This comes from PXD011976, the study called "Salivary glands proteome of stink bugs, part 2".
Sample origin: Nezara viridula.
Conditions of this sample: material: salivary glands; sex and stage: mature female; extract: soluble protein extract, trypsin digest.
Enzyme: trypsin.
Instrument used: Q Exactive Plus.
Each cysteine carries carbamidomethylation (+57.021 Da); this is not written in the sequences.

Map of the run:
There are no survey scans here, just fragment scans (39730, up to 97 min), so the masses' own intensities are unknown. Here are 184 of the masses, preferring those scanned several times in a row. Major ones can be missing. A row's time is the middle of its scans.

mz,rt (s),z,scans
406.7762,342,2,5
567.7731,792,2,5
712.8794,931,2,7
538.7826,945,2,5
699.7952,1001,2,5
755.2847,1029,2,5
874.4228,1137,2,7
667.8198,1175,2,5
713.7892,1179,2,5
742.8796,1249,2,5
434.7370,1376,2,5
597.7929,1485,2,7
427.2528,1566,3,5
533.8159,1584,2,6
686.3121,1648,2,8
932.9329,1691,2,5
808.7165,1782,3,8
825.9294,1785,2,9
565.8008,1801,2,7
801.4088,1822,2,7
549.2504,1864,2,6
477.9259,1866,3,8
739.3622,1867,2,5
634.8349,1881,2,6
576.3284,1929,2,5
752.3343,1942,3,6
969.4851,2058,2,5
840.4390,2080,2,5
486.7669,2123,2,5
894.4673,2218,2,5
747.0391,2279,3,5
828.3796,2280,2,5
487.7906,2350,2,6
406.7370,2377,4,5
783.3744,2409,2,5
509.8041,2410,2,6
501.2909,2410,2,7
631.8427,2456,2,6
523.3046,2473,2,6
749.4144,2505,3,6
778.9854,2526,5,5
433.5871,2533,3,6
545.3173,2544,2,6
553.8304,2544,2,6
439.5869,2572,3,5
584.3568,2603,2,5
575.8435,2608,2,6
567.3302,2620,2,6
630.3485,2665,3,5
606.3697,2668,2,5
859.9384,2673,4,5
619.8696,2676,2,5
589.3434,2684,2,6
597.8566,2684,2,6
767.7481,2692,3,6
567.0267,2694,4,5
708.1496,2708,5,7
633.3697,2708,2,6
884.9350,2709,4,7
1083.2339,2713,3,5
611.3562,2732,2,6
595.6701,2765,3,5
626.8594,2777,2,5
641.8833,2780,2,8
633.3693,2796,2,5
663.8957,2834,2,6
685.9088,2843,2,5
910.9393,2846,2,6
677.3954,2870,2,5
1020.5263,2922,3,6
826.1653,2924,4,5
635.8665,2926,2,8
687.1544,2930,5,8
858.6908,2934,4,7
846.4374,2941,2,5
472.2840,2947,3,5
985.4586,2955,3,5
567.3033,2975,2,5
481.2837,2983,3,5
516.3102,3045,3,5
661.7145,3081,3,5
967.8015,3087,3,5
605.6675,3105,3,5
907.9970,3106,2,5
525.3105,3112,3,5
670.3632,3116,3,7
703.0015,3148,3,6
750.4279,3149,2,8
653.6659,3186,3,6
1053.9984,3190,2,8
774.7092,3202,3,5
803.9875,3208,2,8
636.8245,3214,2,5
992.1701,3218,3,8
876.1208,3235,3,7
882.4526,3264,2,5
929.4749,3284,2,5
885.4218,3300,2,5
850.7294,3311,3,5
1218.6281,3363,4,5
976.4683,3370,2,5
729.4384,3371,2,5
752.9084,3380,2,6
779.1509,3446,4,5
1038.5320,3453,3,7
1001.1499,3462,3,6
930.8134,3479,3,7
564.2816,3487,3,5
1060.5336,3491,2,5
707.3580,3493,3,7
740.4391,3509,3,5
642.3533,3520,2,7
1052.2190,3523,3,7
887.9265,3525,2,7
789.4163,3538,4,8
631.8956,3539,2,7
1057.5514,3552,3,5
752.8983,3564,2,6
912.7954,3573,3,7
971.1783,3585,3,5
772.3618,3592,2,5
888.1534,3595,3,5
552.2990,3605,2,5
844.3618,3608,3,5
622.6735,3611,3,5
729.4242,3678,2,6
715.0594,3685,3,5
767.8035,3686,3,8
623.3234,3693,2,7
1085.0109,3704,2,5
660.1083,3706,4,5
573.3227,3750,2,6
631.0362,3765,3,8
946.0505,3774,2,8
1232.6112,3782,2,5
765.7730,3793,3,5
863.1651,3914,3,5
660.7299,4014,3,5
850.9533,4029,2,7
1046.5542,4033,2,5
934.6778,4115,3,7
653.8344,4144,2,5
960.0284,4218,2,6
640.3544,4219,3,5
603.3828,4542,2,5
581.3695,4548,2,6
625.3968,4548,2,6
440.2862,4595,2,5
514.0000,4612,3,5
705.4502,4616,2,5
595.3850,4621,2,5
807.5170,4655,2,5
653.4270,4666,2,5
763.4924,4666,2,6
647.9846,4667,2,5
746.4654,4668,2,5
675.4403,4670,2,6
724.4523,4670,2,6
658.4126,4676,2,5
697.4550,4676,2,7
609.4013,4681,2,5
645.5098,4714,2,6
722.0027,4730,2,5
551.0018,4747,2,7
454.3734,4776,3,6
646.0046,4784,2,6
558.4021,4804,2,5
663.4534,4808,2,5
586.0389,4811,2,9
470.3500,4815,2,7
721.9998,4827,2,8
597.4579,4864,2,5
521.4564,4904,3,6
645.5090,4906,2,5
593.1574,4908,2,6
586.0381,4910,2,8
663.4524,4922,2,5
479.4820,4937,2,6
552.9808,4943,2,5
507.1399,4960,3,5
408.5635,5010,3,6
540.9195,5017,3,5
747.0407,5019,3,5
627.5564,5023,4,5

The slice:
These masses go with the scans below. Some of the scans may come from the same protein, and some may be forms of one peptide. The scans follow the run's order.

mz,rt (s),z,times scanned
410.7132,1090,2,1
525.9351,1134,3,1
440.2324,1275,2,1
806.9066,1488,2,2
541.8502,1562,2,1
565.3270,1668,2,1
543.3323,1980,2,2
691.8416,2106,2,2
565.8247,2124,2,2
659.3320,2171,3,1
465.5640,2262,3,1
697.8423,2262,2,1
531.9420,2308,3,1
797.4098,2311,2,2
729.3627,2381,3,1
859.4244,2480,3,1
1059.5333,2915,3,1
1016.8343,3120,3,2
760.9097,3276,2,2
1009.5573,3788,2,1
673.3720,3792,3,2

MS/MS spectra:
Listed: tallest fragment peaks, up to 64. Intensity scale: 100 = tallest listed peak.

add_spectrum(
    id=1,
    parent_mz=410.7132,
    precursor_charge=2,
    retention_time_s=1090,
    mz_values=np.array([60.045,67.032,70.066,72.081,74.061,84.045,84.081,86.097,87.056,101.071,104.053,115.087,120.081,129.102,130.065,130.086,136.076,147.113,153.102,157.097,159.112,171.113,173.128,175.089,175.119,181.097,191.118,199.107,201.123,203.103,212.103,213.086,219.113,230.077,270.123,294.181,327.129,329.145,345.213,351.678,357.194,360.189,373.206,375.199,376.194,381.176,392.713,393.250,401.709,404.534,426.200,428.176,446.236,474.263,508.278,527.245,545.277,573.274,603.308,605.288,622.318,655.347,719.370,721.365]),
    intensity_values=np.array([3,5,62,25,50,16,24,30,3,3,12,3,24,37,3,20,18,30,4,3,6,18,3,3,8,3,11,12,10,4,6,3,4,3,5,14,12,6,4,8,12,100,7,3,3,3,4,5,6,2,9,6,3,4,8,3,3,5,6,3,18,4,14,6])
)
Explained peaks:
| m/z | ion |
|---|---|
| 147.11 | y1 +K |
| 294.18 | y2 +F |
| 393.25 | y3 +V |
| 508.28 | y4 +D |
| 622.32 | y5 +N |
| 719.37 | y6 +P |
| 360.19 | y6(2+) |
| 199.11 | b2 +TP |
| 428.18 | b4 +ND |
| 527.25 | b5 +V |
| 129.10 | y1-H2O |
| 130.09 | y1-NH3 |
| 605.29 | y5-NH3 |
| 351.68 | y6-NH3(2+) |
| 181.10 | b2-H2O |
| 74.06 | a1 |
| 171.11 | a2 |
| 401.71 | precursor-H2O(2+) |
| 212.10 | internal-PN |
| 230.08 | internal-ND |
| 327.13 | internal-PND |
| 329.15 | internal-NDV |
| 426.20 | internal-PNDV |
| 70.07 | immonium P |
| 72.08 | immonium V |
| 84.08 | immonium K-NH3 |
| 87.06 | immonium N |
| 120.08 | immonium F |
Candidate sequences:
  TPNDVFK (99%)
Source protein: Hypoxia up-regulated protein 1 (NEZAVI_LOCUS3009, A0A9P0H3Q8)

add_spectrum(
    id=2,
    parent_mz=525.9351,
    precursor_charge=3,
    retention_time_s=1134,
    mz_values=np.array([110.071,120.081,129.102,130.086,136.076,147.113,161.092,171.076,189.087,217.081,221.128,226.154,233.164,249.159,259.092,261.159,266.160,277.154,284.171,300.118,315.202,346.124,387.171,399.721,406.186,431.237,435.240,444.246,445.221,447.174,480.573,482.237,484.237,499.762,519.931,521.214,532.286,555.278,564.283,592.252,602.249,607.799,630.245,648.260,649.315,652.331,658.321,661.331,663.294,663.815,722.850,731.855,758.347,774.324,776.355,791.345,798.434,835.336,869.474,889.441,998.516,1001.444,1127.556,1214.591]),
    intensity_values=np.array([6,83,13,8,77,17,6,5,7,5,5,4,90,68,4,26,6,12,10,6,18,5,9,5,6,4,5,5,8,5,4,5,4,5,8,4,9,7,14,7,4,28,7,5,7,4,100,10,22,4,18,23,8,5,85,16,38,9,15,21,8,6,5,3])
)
Explained peaks:
| m/z | ion |
|---|---|
| 147.11 | y1 +K |
| 315.20 | y3 +PA |
| 444.25 | y4 +E |
| 798.43 | y7 +PKE |
| 399.72 | y7(2+) |
| 869.47 | y8 +A |
| 435.24 | y8(2+) |
| 998.52 | y9 +E |
| 499.76 | y9(2+) |
| 1127.56 | y10 +E |
| 564.28 | y10(2+) |
| 1214.59 | y11 +S |
| 607.80 | y11(2+) |
| 658.32 | y12(2+) +T |
| 731.86 | y13(2+) +F |
| 261.16 | b2 +LF |
| 129.10 | y1-H2O |
| 130.09 | y1-NH3 |
| 555.28 | y5-H2O |
| 649.32 | y12-H2O(2+) |
| 722.85 | y13-H2O(2+) |
| 233.16 | a2 |
| 519.93 | precursor-H2O(3+) |
| 161.09 | internal-TS-CO |
| 171.08 | internal-TS-H2O |
| 189.09 | internal-TS |
| 217.08 | internal-SE |
| 226.15 | internal-PK |
| 259.09 | internal-EE |
| 346.12 | internal-SEE |
| 447.17 | internal-TSEE |
| 484.24 | internal-PKEE |
| 652.33 | internal-PKEEPA |
| 120.08 | immonium F |
Candidate sequences:
  LFTSEEAPKEEPAK (99%)
Source protein: Hypoxia up-regulated protein 1 (NEZAVI_LOCUS3009, A0A9P0H3Q8)
Looks chimeric with: YLDETFHK, charge 2, m/z 526.76; its peaks: b2 277.15, y2 284.17, y3 431.24, y4 532.29, y5 661.33, y6 776.36, y7 889.44

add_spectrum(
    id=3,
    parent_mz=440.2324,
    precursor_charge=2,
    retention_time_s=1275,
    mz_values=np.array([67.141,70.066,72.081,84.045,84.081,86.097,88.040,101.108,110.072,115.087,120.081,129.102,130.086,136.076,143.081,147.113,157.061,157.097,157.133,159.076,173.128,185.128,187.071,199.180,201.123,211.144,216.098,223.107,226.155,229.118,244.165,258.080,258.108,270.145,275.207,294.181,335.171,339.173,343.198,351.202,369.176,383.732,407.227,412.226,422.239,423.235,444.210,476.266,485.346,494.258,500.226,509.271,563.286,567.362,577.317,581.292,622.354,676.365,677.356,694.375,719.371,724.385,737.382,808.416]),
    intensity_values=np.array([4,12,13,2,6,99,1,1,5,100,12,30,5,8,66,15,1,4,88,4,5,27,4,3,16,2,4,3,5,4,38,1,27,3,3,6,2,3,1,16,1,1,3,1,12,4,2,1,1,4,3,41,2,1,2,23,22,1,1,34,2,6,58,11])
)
Explained peaks:
| m/z | ion |
|---|---|
| 147.11 | y1 +K |
| 294.18 | y2 +F |
| 351.20 | y3 +G |
| 422.24 | y4 +A |
| 509.27 | y5 +S |
| 622.35 | y6 +L |
| 737.38 | y7 +D |
| 808.42 | y8 +A |
| 143.08 | b2 +AA |
| 258.11 | b3 +D |
| 129.10 | y1-H2O |
| 130.09 | y1-NH3 |
| 719.37 | y7-H2O |
| 115.09 | a2 |
| 159.08 | internal-SA |
| 173.13 | internal-LS-CO |
| 187.07 | internal-AD |
| 201.12 | internal-LS |
| 216.10 | internal-SAG |
| 229.12 | internal-DL |
| 84.08 | immonium K-NH3 |
| 86.10 | immonium L/I |
| 88.04 | immonium D |
| 101.11 | immonium K |
| 120.08 | immonium F |
Candidate sequences:
  AADLSAGFK (99%)
Source protein: Hypoxia up-regulated protein 1 (NEZAVI_LOCUS3009, A0A9P0H3Q8)
Looks chimeric with: AIISSYPK, charge 2, m/z 439.75; its peaks: b2 185.13, y2 244.17, y3 407.23, y4 494.26, y5 581.29, y6 694.38

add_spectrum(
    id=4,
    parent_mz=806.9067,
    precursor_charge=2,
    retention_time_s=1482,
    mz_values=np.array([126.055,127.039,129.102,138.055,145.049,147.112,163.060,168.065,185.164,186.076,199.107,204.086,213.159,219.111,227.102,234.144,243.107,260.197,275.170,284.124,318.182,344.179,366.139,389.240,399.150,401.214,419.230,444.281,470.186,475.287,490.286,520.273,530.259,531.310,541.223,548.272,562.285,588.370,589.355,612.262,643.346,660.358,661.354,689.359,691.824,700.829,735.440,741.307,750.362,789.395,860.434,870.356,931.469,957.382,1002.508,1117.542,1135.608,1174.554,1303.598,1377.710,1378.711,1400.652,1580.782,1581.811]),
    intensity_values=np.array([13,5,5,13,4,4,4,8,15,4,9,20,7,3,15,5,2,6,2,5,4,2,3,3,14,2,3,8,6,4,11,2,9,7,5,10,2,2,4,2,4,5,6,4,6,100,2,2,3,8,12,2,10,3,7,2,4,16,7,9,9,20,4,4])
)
Explained peaks:
| m/z | ion |
|---|---|
| 147.11 | y1 +K |
| 234.14 | y2 +S |
| 444.28 | y4 +PL |
| 531.31 | y5 +S |
| 660.36 | y6 +E |
| 789.40 | y7 +E |
| 860.43 | y8 +A |
| 931.47 | y9 +A |
| 1002.51 | y10 +A |
| 1117.54 | y11 +D |
| 1174.55 | y12 +G |
| 1303.60 | y13 +E |
| 1400.65 | y14 +P |
| 700.83 | y14(2+) |
| 750.36 | y15(2+) +V |
| 213.16 | b2 +IV |
| 129.10 | y1-H2O |
| 691.82 | y14-H2O(2+) |
| 185.16 | a2 |
| 199.11 | internal-PE-CO |
| 227.10 | internal-PE |
| 284.12 | internal-PEG |
| 399.15 | internal-PEGD |
| 470.19 | internal-PEGDA |
| 541.22 | internal-PEGDAA |
Candidate sequences:
  IVPEGDAAAEESPLSK (99%)
Source protein: Hypoxia up-regulated protein 1 (NEZAVI_LOCUS3009, A0A9P0H3Q8)

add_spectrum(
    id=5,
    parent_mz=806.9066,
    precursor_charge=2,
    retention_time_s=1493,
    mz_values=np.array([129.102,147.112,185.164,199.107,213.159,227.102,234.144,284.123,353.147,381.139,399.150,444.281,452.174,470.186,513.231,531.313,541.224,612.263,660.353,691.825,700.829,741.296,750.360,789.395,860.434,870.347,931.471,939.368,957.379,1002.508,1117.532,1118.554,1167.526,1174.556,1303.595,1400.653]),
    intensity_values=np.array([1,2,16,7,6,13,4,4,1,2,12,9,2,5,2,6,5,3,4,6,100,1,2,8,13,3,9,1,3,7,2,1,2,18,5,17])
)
Same precursor as scan 4 and at about the same time. The peaks in common include that scan's y9, y10, y11, y12, y13, y14, y14(2+) and y15(2+).
Explained peaks:
| m/z | ion |
|---|---|
| 147.11 | y1 +K |
| 234.14 | y2 +S |
| 444.28 | y4 +PL |
| 531.31 | y5 +S |
| 660.35 | y6 +E |
| 789.40 | y7 +E |
| 860.43 | y8 +A |
| 931.47 | y9 +A |
| 1002.51 | y10 +A |
| 1117.53 | y11 +D |
| 1174.56 | y12 +G |
| 1303.60 | y13 +E |
| 1400.65 | y14 +P |
| 700.83 | y14(2+) |
| 750.36 | y15(2+) +V |
| 213.16 | b2 +IV |
| 129.10 | y1-H2O |
| 691.83 | y14-H2O(2+) |
| 185.16 | a2 |
| 199.11 | internal-PE-CO |
| 227.10 | internal-PE |
| 284.12 | internal-PEG |
| 399.15 | internal-PEGD |
| 470.19 | internal-PEGDA |
| 541.22 | internal-PEGDAA |
Candidate sequences:
  IVPEGDAAAEESPLSK (99%)
Source protein: Hypoxia up-regulated protein 1 (NEZAVI_LOCUS3009, A0A9P0H3Q8)

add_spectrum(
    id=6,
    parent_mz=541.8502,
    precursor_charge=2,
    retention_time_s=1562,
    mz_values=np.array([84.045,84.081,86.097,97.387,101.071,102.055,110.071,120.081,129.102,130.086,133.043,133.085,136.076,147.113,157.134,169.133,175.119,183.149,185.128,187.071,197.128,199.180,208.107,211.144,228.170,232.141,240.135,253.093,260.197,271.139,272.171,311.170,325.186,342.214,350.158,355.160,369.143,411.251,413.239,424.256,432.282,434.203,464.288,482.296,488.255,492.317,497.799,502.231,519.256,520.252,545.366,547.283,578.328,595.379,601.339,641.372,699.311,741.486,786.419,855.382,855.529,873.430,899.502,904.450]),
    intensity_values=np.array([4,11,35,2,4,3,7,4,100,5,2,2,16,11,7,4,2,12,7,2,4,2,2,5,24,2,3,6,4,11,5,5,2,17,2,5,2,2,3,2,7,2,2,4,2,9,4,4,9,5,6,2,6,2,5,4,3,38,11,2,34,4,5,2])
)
Explained peaks:
| m/z | ion |
|---|---|
| 147.11 | y1 +K |
| 260.20 | y2 +L |
| 432.28 | y4 +TA |
| 545.37 | y5 +L |
| 741.49 | y7 +PV |
| 855.53 | y8 +N |
| 492.32 | y9(2+) +K |
| 228.17 | b2 +VK |
| 342.21 | b3 +N |
| 129.10 | y1-H2O |
| 130.09 | y1-NH3 |
| 211.14 | b2-NH3 |
| 325.19 | b3-NH3 |
| 311.17 | internal-NPV |
| 424.26 | internal-NPVL |
| 482.30 | internal-PVLTA |
| 595.38 | internal-PVLTAL |
| 84.08 | immonium K-NH3 |
| 86.10 | immonium L/I |
Candidate sequences:
  VKNPVLTALK (99%)
Source protein: Hypoxia up-regulated protein 1 (NEZAVI_LOCUS3009, A0A9P0H3Q8)
Looks chimeric with: LALGQLNQAR, charge 2, m/z 542.32; its peaks: y1 175.12, b2 185.13, y4 488.26, y5 601.34, y7 786.42, y8 899.50

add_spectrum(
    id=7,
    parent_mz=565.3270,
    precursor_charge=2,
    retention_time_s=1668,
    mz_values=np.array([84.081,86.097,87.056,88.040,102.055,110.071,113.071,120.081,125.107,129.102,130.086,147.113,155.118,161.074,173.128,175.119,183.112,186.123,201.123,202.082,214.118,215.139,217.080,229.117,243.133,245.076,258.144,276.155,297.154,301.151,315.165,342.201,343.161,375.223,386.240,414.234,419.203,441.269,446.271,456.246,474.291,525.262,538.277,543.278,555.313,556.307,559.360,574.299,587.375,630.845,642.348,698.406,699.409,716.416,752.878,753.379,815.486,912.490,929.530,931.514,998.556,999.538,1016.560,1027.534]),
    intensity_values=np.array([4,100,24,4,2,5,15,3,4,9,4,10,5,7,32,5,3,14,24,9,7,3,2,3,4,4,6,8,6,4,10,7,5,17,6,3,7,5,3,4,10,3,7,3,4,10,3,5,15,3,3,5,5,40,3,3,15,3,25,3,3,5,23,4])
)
Explained peaks:
| m/z | ion |
|---|---|
| 147.11 | y1 +K |
| 276.16 | y2 +E |
| 375.22 | y3 +V |
| 474.29 | y4 +V |
| 587.38 | y5 +L |
| 716.42 | y6 +E |
| 815.49 | y7 +V |
| 929.53 | y8 +N |
| 1016.56 | y9 +S |
| 201.12 | b2 +LS |
| 315.17 | b3 +N |
| 414.23 | b4 +V |
| 543.28 | b5 +E |
| 129.10 | y1-H2O |
| 130.09 | y1-NH3 |
| 258.14 | y2-H2O |
| 698.41 | y6-H2O |
| 998.56 | y9-H2O |
| 999.54 | y9-NH3 |
| 183.11 | b2-H2O |
| 297.15 | b3-H2O |
| 525.26 | b5-H2O |
| 173.13 | a2 |
| 386.24 | a4 |
| 186.12 | internal-NV-CO |
| 202.08 | internal-SN |
| 214.12 | internal-NV |
| 215.14 | internal-EL-CO |
| 229.12 | internal-VE |
| 243.13 | internal-EL |
| 301.15 | internal-SNV |
| 342.20 | internal-VEL |
| 343.16 | internal-NVE |
| 441.27 | internal-VELV |
| 456.25 | internal-NVEL |
| 84.08 | immonium K-NH3 |
| 86.10 | immonium L/I |
| 87.06 | immonium N |
| 102.06 | immonium E |
Candidate sequences:
  LSNVELVVEK (99%)
Source protein: Hypoxia up-regulated protein 1 (NEZAVI_LOCUS3009, A0A9P0H3Q8)

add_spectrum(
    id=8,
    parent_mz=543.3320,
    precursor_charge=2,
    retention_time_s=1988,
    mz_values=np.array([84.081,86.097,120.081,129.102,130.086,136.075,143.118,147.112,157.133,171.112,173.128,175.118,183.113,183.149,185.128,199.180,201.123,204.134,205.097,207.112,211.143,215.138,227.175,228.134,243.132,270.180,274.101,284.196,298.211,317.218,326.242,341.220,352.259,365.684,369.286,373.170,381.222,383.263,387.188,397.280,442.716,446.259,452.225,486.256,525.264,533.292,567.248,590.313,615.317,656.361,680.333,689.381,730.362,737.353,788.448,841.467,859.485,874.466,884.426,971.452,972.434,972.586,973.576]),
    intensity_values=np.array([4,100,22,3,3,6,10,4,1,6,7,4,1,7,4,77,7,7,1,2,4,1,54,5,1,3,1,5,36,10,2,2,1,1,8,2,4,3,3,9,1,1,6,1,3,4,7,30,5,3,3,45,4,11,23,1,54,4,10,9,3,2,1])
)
Explained peaks:
| m/z | ion |
|---|---|
| 147.11 | y1 +K |
| 204.13 | y2 +G |
| 317.22 | y3 +L |
| 446.26 | y4 +E |
| 533.29 | y5 +S |
| 590.31 | y6 +G |
| 689.38 | y7 +V |
| 788.45 | y8 +V |
| 859.49 | y9 +A |
| 227.18 | b2 +LL |
| 298.21 | b3 +A |
| 397.28 | b4 +V |
| 129.10 | y1-H2O |
| 130.09 | y1-NH3 |
| 199.18 | a2 |
| 369.29 | a4 |
| 143.12 | internal-AV-CO |
| 157.13 | internal-LA-CO |
| 171.11 | internal-AV |
| 185.13 | internal-LA |
| 215.14 | internal-EL-CO |
| 243.13 | internal-EL |
| 270.18 | internal-AVV |
| 274.10 | internal-GSE |
| 284.20 | internal-LAV |
| 373.17 | internal-VGSE |
| 383.26 | internal-LAVV |
| 387.19 | internal-GSEL |
| 84.08 | immonium K-NH3 |
| 86.10 | immonium L/I |
Candidate sequences:
  LLAVVGSELGK (99%)
Source protein: Hypoxia up-regulated protein 1 (NEZAVI_LOCUS3009, A0A9P0H3Q8)
Looks chimeric with: ISFGIDYNR, charge 2, m/z 542.78; its peaks: y1 175.12, b2 201.12, y3 452.23, y4 567.25, y5 680.33, y6 737.35, y7 884.43, y8 971.45

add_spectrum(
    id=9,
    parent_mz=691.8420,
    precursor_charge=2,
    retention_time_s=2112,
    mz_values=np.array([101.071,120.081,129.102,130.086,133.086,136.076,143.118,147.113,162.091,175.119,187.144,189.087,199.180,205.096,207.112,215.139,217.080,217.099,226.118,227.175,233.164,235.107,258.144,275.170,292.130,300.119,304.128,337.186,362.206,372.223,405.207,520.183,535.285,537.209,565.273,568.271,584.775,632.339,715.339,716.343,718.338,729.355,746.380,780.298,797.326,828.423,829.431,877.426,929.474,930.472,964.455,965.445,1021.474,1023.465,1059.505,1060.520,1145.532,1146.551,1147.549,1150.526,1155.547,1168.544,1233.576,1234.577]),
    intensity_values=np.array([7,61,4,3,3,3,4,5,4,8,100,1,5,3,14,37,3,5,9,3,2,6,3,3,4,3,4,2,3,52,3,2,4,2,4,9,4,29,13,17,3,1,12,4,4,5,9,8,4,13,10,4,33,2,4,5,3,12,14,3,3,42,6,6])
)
Explained peaks:
| m/z | ion |
|---|---|
| 147.11 | y1 +K |
| 275.17 | y2 +Q |
| 372.22 | y3 +P |
| 535.29 | y4 +Y |
| 632.34 | y5 +P |
| 746.38 | y6 +N |
| 877.43 | y7 +M |
| 964.46 | y8 +S |
| 1021.47 | y9 +G |
| 1168.54 | y10 +F |
| 584.78 | y10(2+) |
| 215.14 | b2 +TL |
| 362.21 | b3 +F |
| 129.10 | y1-H2O |
| 130.09 | y1-NH3 |
| 258.14 | y2-NH3 |
| 729.36 | y6-NH3 |
| 1150.53 | y10-H2O |
| 187.14 | a2 |
| 205.10 | internal-FG |
| 226.12 | internal-PQ |
| 292.13 | internal-FGS |
| 101.07 | immonium Q |
| 120.08 | immonium F |
| 136.08 | immonium Y |
Candidate sequences:
  TLFGSMNPYPQK (99%)
Source protein: Hypoxia up-regulated protein 1 (NEZAVI_LOCUS3009, A0A9P0H3Q8)
Looks chimeric with: FSSETLFYTER, charge 2, m/z 690.33; its peaks: y1 175.12, b2 235.11, y3 405.21, y4 568.27, y5 715.34, y6 828.42, y7 929.47

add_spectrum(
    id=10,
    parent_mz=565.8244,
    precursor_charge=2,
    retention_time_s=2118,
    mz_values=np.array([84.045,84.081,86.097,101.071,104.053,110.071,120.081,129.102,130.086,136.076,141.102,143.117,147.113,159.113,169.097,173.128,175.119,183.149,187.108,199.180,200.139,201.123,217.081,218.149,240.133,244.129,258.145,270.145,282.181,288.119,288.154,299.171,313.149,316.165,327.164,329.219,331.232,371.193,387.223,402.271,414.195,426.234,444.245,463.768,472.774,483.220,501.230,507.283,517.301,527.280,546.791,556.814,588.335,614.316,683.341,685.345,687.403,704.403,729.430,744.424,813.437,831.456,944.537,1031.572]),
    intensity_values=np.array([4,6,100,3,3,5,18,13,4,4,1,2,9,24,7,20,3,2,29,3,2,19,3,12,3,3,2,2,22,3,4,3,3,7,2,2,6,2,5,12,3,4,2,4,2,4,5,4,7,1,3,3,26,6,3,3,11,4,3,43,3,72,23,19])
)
Explained peaks:
| m/z | ion |
|---|---|
| 147.11 | y1 +K |
| 218.15 | y2 +A |
| 331.23 | y3 +I |
| 402.27 | y4 +A |
| 517.30 | y5 +D |
| 588.34 | y6 +A |
| 687.40 | y7 +V |
| 744.42 | y8 +G |
| 831.46 | y9 +S |
| 944.54 | y10 +L |
| 472.77 | y10(2+) |
| 1031.57 | y11 +S |
| 187.11 | b2 +VS |
| 387.22 | b4 +LS |
| 444.25 | b5 +G |
| 129.10 | y1-H2O |
| 130.09 | y1-NH3 |
| 200.14 | y2-H2O |
| 201.12 | y2-NH3 |
| 463.77 | y10-H2O(2+) |
| 507.28 | y11-H2O(2+) |
| 169.10 | b2-H2O |
| 282.18 | b3-H2O |
| 426.23 | b5-H2O |
| 159.11 | a2 |
| 556.81 | precursor-H2O(2+) |
| 240.13 | internal-LSG-H2O |
| 244.13 | internal-SGV |
| 258.15 | internal-LSG |
| 270.15 | internal-SLS-H2O |
| 288.15 | internal-SLS |
| 371.19 | internal-ADAI |
| 84.08 | immonium K-NH3 |
| 86.10 | immonium L/I |
Candidate sequences:
  VSLSGVADAIAK (99%)
Source protein: Hypoxia up-regulated protein 1 (NEZAVI_LOCUS3009, A0A9P0H3Q8)

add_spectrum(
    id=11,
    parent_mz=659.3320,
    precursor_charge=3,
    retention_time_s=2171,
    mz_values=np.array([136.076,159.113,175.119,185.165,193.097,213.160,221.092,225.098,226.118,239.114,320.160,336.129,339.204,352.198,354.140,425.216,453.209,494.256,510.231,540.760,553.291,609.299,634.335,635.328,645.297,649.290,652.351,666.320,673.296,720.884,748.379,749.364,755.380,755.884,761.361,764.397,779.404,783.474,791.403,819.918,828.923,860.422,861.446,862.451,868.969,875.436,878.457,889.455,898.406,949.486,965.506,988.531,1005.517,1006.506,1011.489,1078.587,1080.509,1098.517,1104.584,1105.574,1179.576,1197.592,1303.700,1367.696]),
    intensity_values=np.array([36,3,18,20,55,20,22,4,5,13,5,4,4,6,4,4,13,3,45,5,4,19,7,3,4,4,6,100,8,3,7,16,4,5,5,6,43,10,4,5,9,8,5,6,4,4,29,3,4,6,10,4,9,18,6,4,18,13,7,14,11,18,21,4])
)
Explained peaks:
| m/z | ion |
|---|---|
| 175.12 | y1 +R |
| 453.21 | y3 +YD |
| 510.23 | y4 +G |
| 609.30 | y5 +V |
| 666.32 | y6 +G |
| 779.40 | y7 +L |
| 965.51 | y9 +SV |
| 1078.59 | y10 +L |
| 1303.70 | y12 +PQ |
| 652.35 | y12(2+) |
| 720.88 | y13(2+) +H |
| 764.40 | y14(2+) +S |
| 828.92 | y15(2+) +E |
| 221.09 | b2 +GY |
| 320.16 | b3 +V |
| 673.30 | b6 +ESH |
| 898.41 | b8 +PQ |
| 1011.49 | b9 +L |
| 1098.52 | b10 +S |
| 1197.59 | b11 +V |
| 1367.70 | b13 +LG |
| 649.29 | y6-NH3 |
| 861.45 | y8-NH3 |
| 755.88 | y14-NH3(2+) |
| 819.92 | y15-H2O(2+) |
| 1080.51 | b10-H2O |
| 540.76 | b10-H2O(2+) |
| 1179.58 | b11-H2O |
| 193.10 | a2 |
| 645.30 | a6 |
| 185.17 | internal-VL-CO |
| 213.16 | internal-VL |
| 225.10 | internal-SH |
| 226.12 | internal-PQ |
| 336.13 | internal-ESH-H2O |
| 339.20 | internal-PQL |
| 354.14 | internal-ESH |
| 136.08 | immonium Y |
Candidate sequences:
  GYVESHPQLSVLGVGYDR (99%)
Source protein: Hypoxia up-regulated protein 1 (NEZAVI_LOCUS3009, A0A9P0H3Q8)

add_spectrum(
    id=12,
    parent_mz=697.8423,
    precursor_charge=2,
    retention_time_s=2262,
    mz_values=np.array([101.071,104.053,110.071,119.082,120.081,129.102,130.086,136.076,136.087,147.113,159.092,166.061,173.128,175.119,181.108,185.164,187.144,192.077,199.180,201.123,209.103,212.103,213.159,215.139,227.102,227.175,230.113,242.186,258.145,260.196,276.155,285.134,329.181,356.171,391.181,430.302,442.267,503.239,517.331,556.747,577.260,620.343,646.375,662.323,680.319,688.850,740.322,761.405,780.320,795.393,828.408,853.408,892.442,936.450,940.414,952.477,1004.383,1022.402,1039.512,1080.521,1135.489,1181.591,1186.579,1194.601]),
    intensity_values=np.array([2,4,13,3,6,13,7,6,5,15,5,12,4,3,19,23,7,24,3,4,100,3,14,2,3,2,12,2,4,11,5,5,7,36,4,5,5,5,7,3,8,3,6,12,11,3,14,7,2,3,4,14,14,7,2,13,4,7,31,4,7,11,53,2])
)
Explained peaks:
| m/z | ion |
|---|---|
| 147.11 | y1 +K |
| 260.20 | y2 +L |
| 430.30 | y4 +GI |
| 517.33 | y5 +S |
| 646.38 | y6 +E |
| 761.41 | y7 +D |
| 892.44 | y8 +M |
| 1039.51 | y9 +F |
| 1186.58 | y10 +F |
| 662.32 | y11(2+) +H |
| 209.10 | b2 +AH |
| 356.17 | b3 +F |
| 503.24 | b4 +F |
| 1022.40 | b9 |
| 1135.49 | b10 +I |
| 129.10 | y1-H2O |
| 130.09 | y1-NH3 |
| 242.19 | y2-H2O |
| 1004.38 | b9-H2O |
| 181.11 | a2 |
| 199.18 | internal-IL-CO |
| 227.18 | internal-IL |
| 258.15 | internal-SGI |
| 285.13 | internal-HF |
| 104.05 | immonium M |
| 110.07 | immonium H |
| 120.08 | immonium F |
Candidate sequences:
  AHFFMDESGILK (99%)
Source protein: Hypoxia up-regulated protein 1 (NEZAVI_LOCUS3009, A0A9P0H3Q8)

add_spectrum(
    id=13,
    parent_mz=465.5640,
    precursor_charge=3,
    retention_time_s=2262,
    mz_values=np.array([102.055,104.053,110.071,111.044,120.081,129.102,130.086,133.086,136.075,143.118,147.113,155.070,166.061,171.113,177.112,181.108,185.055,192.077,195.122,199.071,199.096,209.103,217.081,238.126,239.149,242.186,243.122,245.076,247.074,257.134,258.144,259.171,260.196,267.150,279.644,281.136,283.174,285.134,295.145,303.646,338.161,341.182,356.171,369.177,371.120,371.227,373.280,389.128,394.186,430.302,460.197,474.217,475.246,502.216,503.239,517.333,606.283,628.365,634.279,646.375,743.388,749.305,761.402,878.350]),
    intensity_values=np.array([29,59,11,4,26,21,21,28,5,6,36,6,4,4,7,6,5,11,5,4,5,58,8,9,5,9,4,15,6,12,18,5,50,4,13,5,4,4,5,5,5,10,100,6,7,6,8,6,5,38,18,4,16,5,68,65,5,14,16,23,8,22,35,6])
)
The same neutral mass as scan 12, at another charge and at about the same time. The peaks in common include scan 12's b3, b4, y1, y2, y4, y5, y6 and y7.
Explained peaks:
| m/z | ion |
|---|---|
| 147.11 | y1 +K |
| 260.20 | y2 +L |
| 373.28 | y3 +I |
| 430.30 | y4 +G |
| 517.33 | y5 +S |
| 259.17 | y5(2+) |
| 646.38 | y6 +E |
| 761.40 | y7 +D |
| 209.10 | b2 +AH |
| 356.17 | b3 +F |
| 503.24 | b4 +F |
| 634.28 | b5 +M |
| 749.31 | b6 +D |
| 878.35 | b7 +E |
| 129.10 | y1-H2O |
| 130.09 | y1-NH3 |
| 242.19 | y2-H2O |
| 628.37 | y6-H2O |
| 743.39 | y7-H2O |
| 338.16 | b3-H2O |
| 181.11 | a2 |
| 475.25 | a4 |
| 606.28 | a5 |
| 143.12 | internal-GI-CO |
| 171.11 | internal-GI |
| 199.07 | internal-ES-H2O |
| 217.08 | internal-ES |
| 245.08 | internal-DE |
| 247.07 | internal-MD |
| 258.14 | internal-SGI |
| 267.15 | internal-FF-CO |
| 285.13 | internal-HF |
| 295.15 | internal-FF |
| 371.23 | internal-SGIL |
| 389.13 | internal-DESG |
| 102.06 | immonium E |
| 104.05 | immonium M |
| 110.07 | immonium H |
| 120.08 | immonium F |
Candidate sequences:
  AHFFMDESGILK (99%)
Source protein: Hypoxia up-regulated protein 1 (NEZAVI_LOCUS3009, A0A9P0H3Q8)

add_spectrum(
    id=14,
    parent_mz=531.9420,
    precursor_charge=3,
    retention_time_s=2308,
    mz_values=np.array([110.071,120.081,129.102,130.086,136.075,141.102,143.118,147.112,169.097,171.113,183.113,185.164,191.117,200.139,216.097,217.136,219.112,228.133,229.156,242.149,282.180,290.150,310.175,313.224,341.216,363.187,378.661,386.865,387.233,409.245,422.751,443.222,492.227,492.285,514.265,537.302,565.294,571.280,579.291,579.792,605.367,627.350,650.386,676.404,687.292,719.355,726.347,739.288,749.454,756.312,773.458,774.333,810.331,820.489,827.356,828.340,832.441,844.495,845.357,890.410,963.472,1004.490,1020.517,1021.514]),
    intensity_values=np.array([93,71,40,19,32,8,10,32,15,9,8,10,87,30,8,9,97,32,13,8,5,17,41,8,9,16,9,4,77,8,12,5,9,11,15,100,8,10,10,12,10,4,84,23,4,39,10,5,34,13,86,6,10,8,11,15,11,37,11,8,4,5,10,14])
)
Explained peaks:
| m/z | ion |
|---|---|
| 147.11 | y1 +K |
| 310.18 | y2 +Y |
| 409.25 | y3 +V |
| 537.30 | y5 +GA |
| 650.39 | y6 +L |
| 749.45 | y7 +V |
| 820.49 | y8 +A |
| 228.13 | b2 +NL |
| 443.22 | b4 +NT |
| 687.29 | b6 +DE |
| 845.36 | b8 +SA |
| 129.10 | y1-H2O |
| 130.09 | y1-NH3 |
| 756.31 | b7-H2O |
| 827.36 | b8-H2O |
| 828.34 | b8-NH3 |
| 200.14 | a2 |
| 242.15 | internal-LGA |
| 341.22 | internal-AVLG |
| 136.08 | immonium Y |
Candidate sequences:
  NLNTDESAVLGAVYK (99%)
Source protein: Hypoxia up-regulated protein 1 (NEZAVI_LOCUS3009, A0A9P0H3Q8)
Looks chimeric with: KYSHYDLIHMIGGIESEK, charge 4, m/z 530.77; its peaks: y3 363.19, y4 492.23, y7 719.36, y8 832.44, b8 1020.52

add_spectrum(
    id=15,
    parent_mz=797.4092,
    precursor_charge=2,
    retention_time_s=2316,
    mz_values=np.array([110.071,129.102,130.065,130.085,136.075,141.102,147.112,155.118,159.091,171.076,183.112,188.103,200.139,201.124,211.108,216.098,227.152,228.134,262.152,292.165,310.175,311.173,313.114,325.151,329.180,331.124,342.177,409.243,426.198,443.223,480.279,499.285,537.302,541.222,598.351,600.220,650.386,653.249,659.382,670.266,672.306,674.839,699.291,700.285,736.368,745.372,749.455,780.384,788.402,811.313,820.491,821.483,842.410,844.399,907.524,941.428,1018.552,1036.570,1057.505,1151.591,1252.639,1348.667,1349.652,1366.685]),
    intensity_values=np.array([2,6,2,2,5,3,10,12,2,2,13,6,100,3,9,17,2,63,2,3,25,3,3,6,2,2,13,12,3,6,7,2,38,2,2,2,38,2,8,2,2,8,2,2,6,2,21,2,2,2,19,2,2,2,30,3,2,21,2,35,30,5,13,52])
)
The same neutral mass as scan 14, in a different charge state and at about the same time. Recurring here: that scan's b4, y1, y2, y3, y5, y6, y7 and y8.
Explained peaks:
| m/z | ion |
|---|---|
| 147.11 | y1 +K |
| 310.18 | y2 +Y |
| 409.24 | y3 +V |
| 480.28 | y4 +A |
| 537.30 | y5 +G |
| 650.39 | y6 +L |
| 749.46 | y7 +V |
| 820.49 | y8 +A |
| 907.52 | y9 +S |
| 1036.57 | y10 +E |
| 1151.59 | y11 +D |
| 1252.64 | y12 +T |
| 1366.69 | y13 +N |
| 228.13 | b2 +NL |
| 342.18 | b3 +N |
| 443.22 | b4 +T |
| 1057.51 | b10 |
| 129.10 | y1-H2O |
| 130.09 | y1-NH3 |
| 292.17 | y2-H2O |
| 1018.55 | y10-H2O |
| 1348.67 | y13-H2O |
| 1349.65 | y13-NH3 |
| 674.84 | y13-H2O(2+) |
| 211.11 | b2-NH3 |
| 325.15 | b3-NH3 |
| 426.20 | b4-NH3 |
| 541.22 | b5-NH3 |
| 670.27 | b6-NH3 |
| 200.14 | a2 |
| 788.40 | precursor-H2O(2+) |
| 188.10 | internal-NT-CO |
| 216.10 | internal-NT |
| 311.17 | internal-LNT-H2O |
| 313.11 | internal-NTD-H2O |
| 329.18 | internal-LNT |
| 331.12 | internal-NTD |
| 136.08 | immonium Y |
Candidate sequences:
  NLNTDESAVLGAVYK (99%)
Source protein: Hypoxia up-regulated protein 1 (NEZAVI_LOCUS3009, A0A9P0H3Q8)

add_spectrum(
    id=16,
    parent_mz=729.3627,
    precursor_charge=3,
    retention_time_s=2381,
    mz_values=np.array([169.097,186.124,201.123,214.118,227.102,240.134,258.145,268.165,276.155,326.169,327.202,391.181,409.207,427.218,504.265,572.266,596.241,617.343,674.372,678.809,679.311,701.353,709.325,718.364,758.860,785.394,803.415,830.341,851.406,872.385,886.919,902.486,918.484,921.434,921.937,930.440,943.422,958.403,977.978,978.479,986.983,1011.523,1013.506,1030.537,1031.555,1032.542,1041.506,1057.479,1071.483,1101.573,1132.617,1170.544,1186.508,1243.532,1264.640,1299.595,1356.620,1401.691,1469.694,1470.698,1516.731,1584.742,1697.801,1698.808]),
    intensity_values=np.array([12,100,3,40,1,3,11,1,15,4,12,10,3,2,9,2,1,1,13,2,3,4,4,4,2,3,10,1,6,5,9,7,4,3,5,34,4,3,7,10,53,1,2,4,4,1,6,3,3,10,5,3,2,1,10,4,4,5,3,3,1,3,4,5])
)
Explained peaks:
| m/z | ion |
|---|---|
| 276.16 | y2 +EK |
| 391.18 | y3 +D |
| 504.27 | y4 +L |
| 617.34 | y5 +L |
| 674.37 | y6 +G |
| 803.42 | y7 +E |
| 902.49 | y8 +V |
| 1030.54 | y9 +Q |
| 1101.57 | y10 +A |
| 1264.64 | y11 +Y |
| 1401.69 | y12 +H |
| 701.35 | y12(2+) |
| 1516.73 | y13 +D |
| 758.86 | y13(2+) |
| 851.41 | y15(2+) +NA |
| 886.92 | y16(2+) +A |
| 930.44 | y17(2+) +S |
| 986.98 | y18(2+) +L |
| 214.12 | b2 +NV |
| 327.20 | b3 +L |
| 258.15 | y2-H2O |
| 1013.51 | y9-NH3 |
| 921.43 | y17-H2O(2+) |
| 921.94 | y17-NH3(2+) |
| 977.98 | y18-H2O(2+) |
| 978.48 | y18-NH3(2+) |
| 186.12 | a2 |
| 201.12 | internal-LS |
Candidate sequences:
  NVLSANADHYAQVEGLLDEK (99%)
Source protein: Hypoxia up-regulated protein 1 (NEZAVI_LOCUS3009, A0A9P0H3Q8)

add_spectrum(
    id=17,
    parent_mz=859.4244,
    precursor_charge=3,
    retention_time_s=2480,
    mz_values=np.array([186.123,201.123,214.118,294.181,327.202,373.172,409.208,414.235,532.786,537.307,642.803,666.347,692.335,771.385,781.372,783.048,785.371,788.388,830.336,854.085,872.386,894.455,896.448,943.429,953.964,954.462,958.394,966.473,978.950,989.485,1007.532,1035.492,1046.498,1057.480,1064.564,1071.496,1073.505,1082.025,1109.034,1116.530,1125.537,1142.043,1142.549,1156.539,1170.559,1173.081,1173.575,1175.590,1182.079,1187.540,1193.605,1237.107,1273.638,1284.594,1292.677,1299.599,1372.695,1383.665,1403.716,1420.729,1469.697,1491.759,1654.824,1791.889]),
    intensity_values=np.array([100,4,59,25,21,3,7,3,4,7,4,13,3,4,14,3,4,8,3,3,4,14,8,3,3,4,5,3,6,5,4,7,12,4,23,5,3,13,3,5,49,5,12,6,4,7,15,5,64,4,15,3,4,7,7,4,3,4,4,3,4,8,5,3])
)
Relative to scan 16, this peptide measures about 390.19 Da heavier. The peaks in common include scan 16's b2 and b3. Moved by the same mass: scan 16's y2 to 666.35 (y5 here), y3 to 781.37 (y6 here), y4 to 894.46 (y7 here), y5 to 1007.53 (y8 here), y6 to 1064.56 (y9 here).
Explained peaks:
| m/z | ion |
|---|---|
| 294.18 | y2 +FK |
| 409.21 | y3 +D |
| 537.31 | y4 +K |
| 666.35 | y5 +E |
| 781.37 | y6 +D |
| 894.46 | y7 +L |
| 1007.53 | y8 +L |
| 1064.56 | y9 +G |
| 532.79 | y9(2+) |
| 1193.61 | y10 +E |
| 1292.68 | y11 +V |
| 1420.73 | y12 +Q |
| 1491.76 | y13 +A |
| 1654.82 | y14 +Y |
| 1791.89 | y15 +H |
| 896.45 | y15(2+) |
| 953.96 | y16(2+) +D |
| 989.49 | y17(2+) +A |
| 1046.50 | y18(2+) +N |
| 1082.03 | y19(2+) +A |
| 1125.54 | y20(2+) +S |
| 1182.08 | y21(2+) +L |
| 788.39 | y21(3+) |
| 214.12 | b2 +NV |
| 327.20 | b3 +L |
| 414.24 | b4 +S |
| 785.37 | b8 |
| 1156.54 | b11 +HYA |
| 1284.59 | b12 +Q |
| 642.80 | b12(2+) |
| 1383.67 | b13 +V |
| 692.34 | b13(2+) |
| 1142.04 | b21(2+) |
| 1175.59 | y10-H2O |
| 1403.72 | y12-NH3 |
| 1073.51 | y19-NH3(2+) |
| 1116.53 | y20-H2O(2+) |
| 1173.08 | y21-H2O(2+) |
| 1173.58 | y21-NH3(2+) |
| 186.12 | a2 |
| 201.12 | internal-LS |
| 373.17 | internal-DEK |
| 954.46 | y16(2+) 13C |
| 1142.55 | b21(2+) 13C |
Candidate sequences:
  NVLSANADHYAQVEGLLDEKDFK (99%)
Source protein: Hypoxia up-regulated protein 1 (NEZAVI_LOCUS3009, A0A9P0H3Q8)

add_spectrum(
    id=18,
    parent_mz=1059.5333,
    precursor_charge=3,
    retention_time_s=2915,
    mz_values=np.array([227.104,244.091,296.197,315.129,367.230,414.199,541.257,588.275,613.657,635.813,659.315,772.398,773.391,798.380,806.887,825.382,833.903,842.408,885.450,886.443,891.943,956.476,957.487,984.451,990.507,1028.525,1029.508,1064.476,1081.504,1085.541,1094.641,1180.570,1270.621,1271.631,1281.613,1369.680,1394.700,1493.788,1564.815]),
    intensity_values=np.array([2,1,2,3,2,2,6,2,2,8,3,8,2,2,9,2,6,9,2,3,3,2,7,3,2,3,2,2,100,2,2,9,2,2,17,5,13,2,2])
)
Explained peaks:
| m/z | ion |
|---|---|
| 984.45 | y8 |
| 1081.50 | y9 +P |
| 541.26 | y9(2+) |
| 1180.57 | y10 +V |
| 1281.61 | y11 +T |
| 1394.70 | y12 +I |
| 1493.79 | y13 +V |
| 1564.82 | y14 +A |
| 588.28 | b5 |
| 659.32 | b6 +A |
| 772.40 | b7 +I |
| 886.44 | b8 +N |
| 957.49 | b9 +A |
| 1028.53 | b10 +A |
| 1085.54 | b11 +G |
| 1270.62 | b13 +NA |
| 635.81 | b13(2+) |
| 1369.68 | b14 +V |
| 806.89 | b16(2+) +NE |
| 842.41 | b17(2+) +A |
| 891.94 | b18(2+) +V |
| 1064.48 | y9-NH3 |
| 798.38 | b16-NH3(2+) |
| 833.90 | b17-NH3(2+) |
| 990.51 | b20-NH3(2+) |
| 1271.63 | b25-H2O(2+) |
| 244.09 | internal-NE |
| 315.13 | internal-NEA |
| 414.20 | internal-AVNE |
Candidate sequences:
  KAQEMAINAAGNAVNEAVITVPGYFNQAER (99%)
Source protein: Hypoxia up-regulated protein 1 (NEZAVI_LOCUS3009, A0A9P0H3Q8)

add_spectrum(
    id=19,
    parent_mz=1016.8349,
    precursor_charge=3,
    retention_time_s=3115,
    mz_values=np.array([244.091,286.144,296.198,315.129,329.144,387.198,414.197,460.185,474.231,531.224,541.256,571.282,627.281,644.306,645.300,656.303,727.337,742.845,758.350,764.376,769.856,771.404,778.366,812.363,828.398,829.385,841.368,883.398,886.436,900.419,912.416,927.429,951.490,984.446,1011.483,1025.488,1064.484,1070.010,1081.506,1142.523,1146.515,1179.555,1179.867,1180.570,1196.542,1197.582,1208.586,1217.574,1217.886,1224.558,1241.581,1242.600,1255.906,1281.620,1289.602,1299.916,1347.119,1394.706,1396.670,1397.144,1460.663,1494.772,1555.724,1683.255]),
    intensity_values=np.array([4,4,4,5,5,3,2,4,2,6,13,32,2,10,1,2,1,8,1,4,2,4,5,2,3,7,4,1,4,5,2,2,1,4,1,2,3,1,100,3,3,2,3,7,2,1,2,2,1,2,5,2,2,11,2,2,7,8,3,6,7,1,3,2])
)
Compared with scan 18, the neutral mass is about 128.10 Da lighter. Recurring here: scan 18's y8, y9, y9(2+), y10, y11 and y12. Moved by the same mass: scan 18's b5 to 460.19 (b4 here), b6 to 531.22 (b5 here), b7 to 644.31 (b6 here), b8 to 758.35 (b7 here), b9 to 829.39 (b8 here).
Explained peaks:
| m/z | ion |
|---|---|
| 764.38 | y6 |
| 927.43 | y7 +Y |
| 984.45 | y8 +G |
| 1081.51 | y9 +P |
| 541.26 | y9(2+) |
| 1180.57 | y10 +V |
| 1281.62 | y11 +T |
| 1394.71 | y12 +I |
| 329.14 | b3 +AQE |
| 460.19 | b4 +M |
| 531.22 | b5 +A |
| 644.31 | b6 +I |
| 758.35 | b7 +N |
| 829.39 | b8 +A |
| 900.42 | b9 +A |
| 1142.52 | b12 +GNA |
| 1241.58 | b13 +V |
| 1555.72 | b16 +NEA |
| 1064.48 | y9-NH3 |
| 627.28 | b6-NH3 |
| 812.36 | b8-NH3 |
| 883.40 | b9-NH3 |
| 1224.56 | b13-NH3 |
| 244.09 | internal-NE |
| 315.13 | internal-NEA |
| 414.20 | internal-AVNE |
Candidate sequences:
  AQEMAINAAGNAVNEAVITVPGYFNQAER (99%)
Source protein: Hypoxia up-regulated protein 1 (NEZAVI_LOCUS3009, A0A9P0H3Q8)

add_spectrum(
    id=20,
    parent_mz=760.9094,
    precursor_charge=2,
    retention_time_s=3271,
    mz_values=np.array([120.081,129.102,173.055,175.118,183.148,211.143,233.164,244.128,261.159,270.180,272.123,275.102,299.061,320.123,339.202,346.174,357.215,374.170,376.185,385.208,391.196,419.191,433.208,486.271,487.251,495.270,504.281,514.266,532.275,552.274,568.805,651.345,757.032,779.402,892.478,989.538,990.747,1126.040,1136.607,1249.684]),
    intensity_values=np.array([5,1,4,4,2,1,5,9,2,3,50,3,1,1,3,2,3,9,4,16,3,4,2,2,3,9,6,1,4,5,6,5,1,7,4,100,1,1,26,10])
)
Explained peaks:
| m/z | ion |
|---|---|
| 175.12 | y1 +R |
| 552.27 | y4 +TFE |
| 651.35 | y5 +V |
| 779.40 | y6 +Q |
| 892.48 | y7 +I |
| 989.54 | y8 +P |
| 495.27 | y8(2+) |
| 1136.61 | y9 +F |
| 568.81 | y9(2+) |
| 1249.68 | y10 +L |
| 173.06 | b2 +DG |
| 272.12 | b3 +V |
| 385.21 | b4 +L |
| 532.28 | b5 +F |
| 486.27 | y8-H2O(2+) |
| 514.27 | b5-H2O |
| 244.13 | a3 |
| 357.22 | a4 |
| 504.28 | a5 |
| 183.15 | internal-PI-CO |
| 211.14 | internal-PI |
| 233.16 | internal-LF-CO |
| 261.16 | internal-LF |
| 270.18 | internal-GVL |
| 339.20 | internal-PIQ |
| 120.08 | immonium F |
Candidate sequences:
  DGVLFPIQVTFER (99%)
Source protein: Hypoxia up-regulated protein 1 (NEZAVI_LOCUS3009, A0A9P0H3Q8)

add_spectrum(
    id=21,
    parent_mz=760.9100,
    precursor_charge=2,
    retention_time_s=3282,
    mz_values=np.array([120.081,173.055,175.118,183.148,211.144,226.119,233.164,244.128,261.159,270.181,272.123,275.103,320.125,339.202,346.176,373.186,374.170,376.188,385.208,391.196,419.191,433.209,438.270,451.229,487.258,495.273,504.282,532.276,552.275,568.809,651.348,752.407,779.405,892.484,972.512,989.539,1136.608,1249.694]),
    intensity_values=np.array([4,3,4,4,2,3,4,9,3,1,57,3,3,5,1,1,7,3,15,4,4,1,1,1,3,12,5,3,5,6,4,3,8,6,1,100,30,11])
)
Same precursor as scan 20 and at about the same time. Shared peaks include scan 20's y5, y6, y7, y8, y8(2+), y9, y9(2+) and y10.
Explained peaks:
| m/z | ion |
|---|---|
| 175.12 | y1 +R |
| 451.23 | y3 +FE |
| 552.28 | y4 +T |
| 651.35 | y5 +V |
| 779.41 | y6 +Q |
| 892.48 | y7 +I |
| 989.54 | y8 +P |
| 495.27 | y8(2+) |
| 1136.61 | y9 +F |
| 568.81 | y9(2+) |
| 1249.69 | y10 +L |
| 173.06 | b2 +DG |
| 272.12 | b3 +V |
| 385.21 | b4 +L |
| 532.28 | b5 +F |
| 972.51 | y8-NH3 |
| 244.13 | a3 |
| 504.28 | a5 |
| 183.15 | internal-PI-CO |
| 211.14 | internal-PI |
| 233.16 | internal-LF-CO |
| 261.16 | internal-LF |
| 270.18 | internal-GVL |
| 339.20 | internal-PIQ |
| 438.27 | internal-PIQV |
| 120.08 | immonium F |
Candidate sequences:
  DGVLFPIQVTFER (99%)
Source protein: Hypoxia up-regulated protein 1 (NEZAVI_LOCUS3009, A0A9P0H3Q8)

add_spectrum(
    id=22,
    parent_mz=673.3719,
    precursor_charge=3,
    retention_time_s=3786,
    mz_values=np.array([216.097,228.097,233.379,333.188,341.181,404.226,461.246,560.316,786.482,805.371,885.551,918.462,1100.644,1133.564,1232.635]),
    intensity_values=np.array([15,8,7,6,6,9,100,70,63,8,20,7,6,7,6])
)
Explained peaks:
| m/z | ion |
|---|---|
| 333.19 | y3 +GTR |
| 404.23 | y4 +A |
| 461.25 | y5 +G |
| 560.32 | y6 +V |
| 786.48 | y8 +IL |
| 885.55 | y9 +V |
| 1100.64 | y11 +SQ |
| 805.37 | b8 |
| 918.46 | b9 +I |
| 1133.56 | b11 +SQ |
| 228.10 | b3-H2O |
| 341.18 | b4-H2O |
| 216.10 | internal-SQ |
Candidate sequences:
  ASSLSMDIISQVILVGAGTR (90%)
Source protein: Hypoxia up-regulated protein 1 (NEZAVI_LOCUS3009, A0A9P0H3Q8)

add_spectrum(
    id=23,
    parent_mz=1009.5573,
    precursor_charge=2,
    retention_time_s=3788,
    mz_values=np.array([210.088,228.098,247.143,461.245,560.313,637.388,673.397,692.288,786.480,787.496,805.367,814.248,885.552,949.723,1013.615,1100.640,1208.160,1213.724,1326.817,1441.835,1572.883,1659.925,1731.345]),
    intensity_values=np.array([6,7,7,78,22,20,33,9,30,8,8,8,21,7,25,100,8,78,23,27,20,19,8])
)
The same neutral mass as scan 22, in a different charge state and at about the same time. Recurring here: scan 22's b8, y5, y6, y8, y9 and y11.
Explained peaks:
| m/z | ion |
|---|---|
| 461.25 | y5 |
| 560.31 | y6 +V |
| 673.40 | y7 +L |
| 786.48 | y8 +I |
| 885.55 | y9 +V |
| 1013.62 | y10 +Q |
| 1100.64 | y11 +S |
| 1213.72 | y12 +I |
| 1326.82 | y13 +I |
| 1441.84 | y14 +D |
| 1572.88 | y15 +M |
| 1659.93 | y16 +S |
| 692.29 | b7 |
| 805.37 | b8 +I |
| 228.10 | b3-H2O |
Candidate sequences:
  ASSLSMDIISQVILVGAGTR (90%)
Source protein: Hypoxia up-regulated protein 1 (NEZAVI_LOCUS3009, A0A9P0H3Q8)

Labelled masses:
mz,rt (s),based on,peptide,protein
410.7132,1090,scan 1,TPNDVFK,Hypoxia up-regulated protein 1 (A0A9P0H3Q8)
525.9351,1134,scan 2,LFTSEEAPKEEPAK,Hypoxia up-regulated protein 1 (A0A9P0H3Q8)
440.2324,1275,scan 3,AADLSAGFK,Hypoxia up-regulated protein 1 (A0A9P0H3Q8)
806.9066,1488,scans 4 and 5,IVPEGDAAAEESPLSK,Hypoxia up-regulated protein 1 (A0A9P0H3Q8)
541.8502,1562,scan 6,VKNPVLTALK,Hypoxia up-regulated protein 1 (A0A9P0H3Q8)
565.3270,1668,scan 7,LSNVELVVEK,Hypoxia up-regulated protein 1 (A0A9P0H3Q8)
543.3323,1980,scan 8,LLAVVGSELGK,Hypoxia up-regulated protein 1 (A0A9P0H3Q8)
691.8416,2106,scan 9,TLFGSMNPYPQK,Hypoxia up-regulated protein 1 (A0A9P0H3Q8)
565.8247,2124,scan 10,VSLSGVADAIAK,Hypoxia up-regulated protein 1 (A0A9P0H3Q8)
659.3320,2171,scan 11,GYVESHPQLSVLGVGYDR,Hypoxia up-regulated protein 1 (A0A9P0H3Q8)
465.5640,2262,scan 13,AHFFMDESGILK,Hypoxia up-regulated protein 1 (A0A9P0H3Q8)
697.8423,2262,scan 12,AHFFMDESGILK,Hypoxia up-regulated protein 1 (A0A9P0H3Q8)
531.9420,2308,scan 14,NLNTDESAVLGAVYK,Hypoxia up-regulated protein 1 (A0A9P0H3Q8)
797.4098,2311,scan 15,NLNTDESAVLGAVYK,Hypoxia up-regulated protein 1 (A0A9P0H3Q8)
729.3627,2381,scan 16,NVLSANADHYAQVEGLLDEK,Hypoxia up-regulated protein 1 (A0A9P0H3Q8)
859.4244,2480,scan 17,NVLSANADHYAQVEGLLDEKDFK,Hypoxia up-regulated protein 1 (A0A9P0H3Q8)
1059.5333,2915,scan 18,KAQEMAINAAGNAVNEAVITVPGYFNQAER,Hypoxia up-regulated protein 1 (A0A9P0H3Q8)
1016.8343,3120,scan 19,AQEMAINAAGNAVNEAVITVPGYFNQAER,Hypoxia up-regulated protein 1 (A0A9P0H3Q8)
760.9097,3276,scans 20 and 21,DGVLFPIQVTFER,Hypoxia up-regulated protein 1 (A0A9P0H3Q8)
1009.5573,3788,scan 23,ASSLSMDIISQVILVGAGTR,Hypoxia up-regulated protein 1 (A0A9P0H3Q8)
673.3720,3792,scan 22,ASSLSMDIISQVILVGAGTR,Hypoxia up-regulated protein 1 (A0A9P0H3Q8)

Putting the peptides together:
- Scans 1, 2, 3, 4, 5, 6, 7, 8, 9, 10, 11, 12, 13, 14, 15, 16, 17, 18, 19, 20, 21, 22 and 23: 18 peptides of Hypoxia up-regulated protein 1 (NEZAVI_LOCUS3009, A0A9P0H3Q8). These scans cover residues 146-175, 244-261, 286-292, 309-331, 350-379, 387-421, 429-441, 453-464, 504-515, 528-565 and 573-586 of its 959 residues.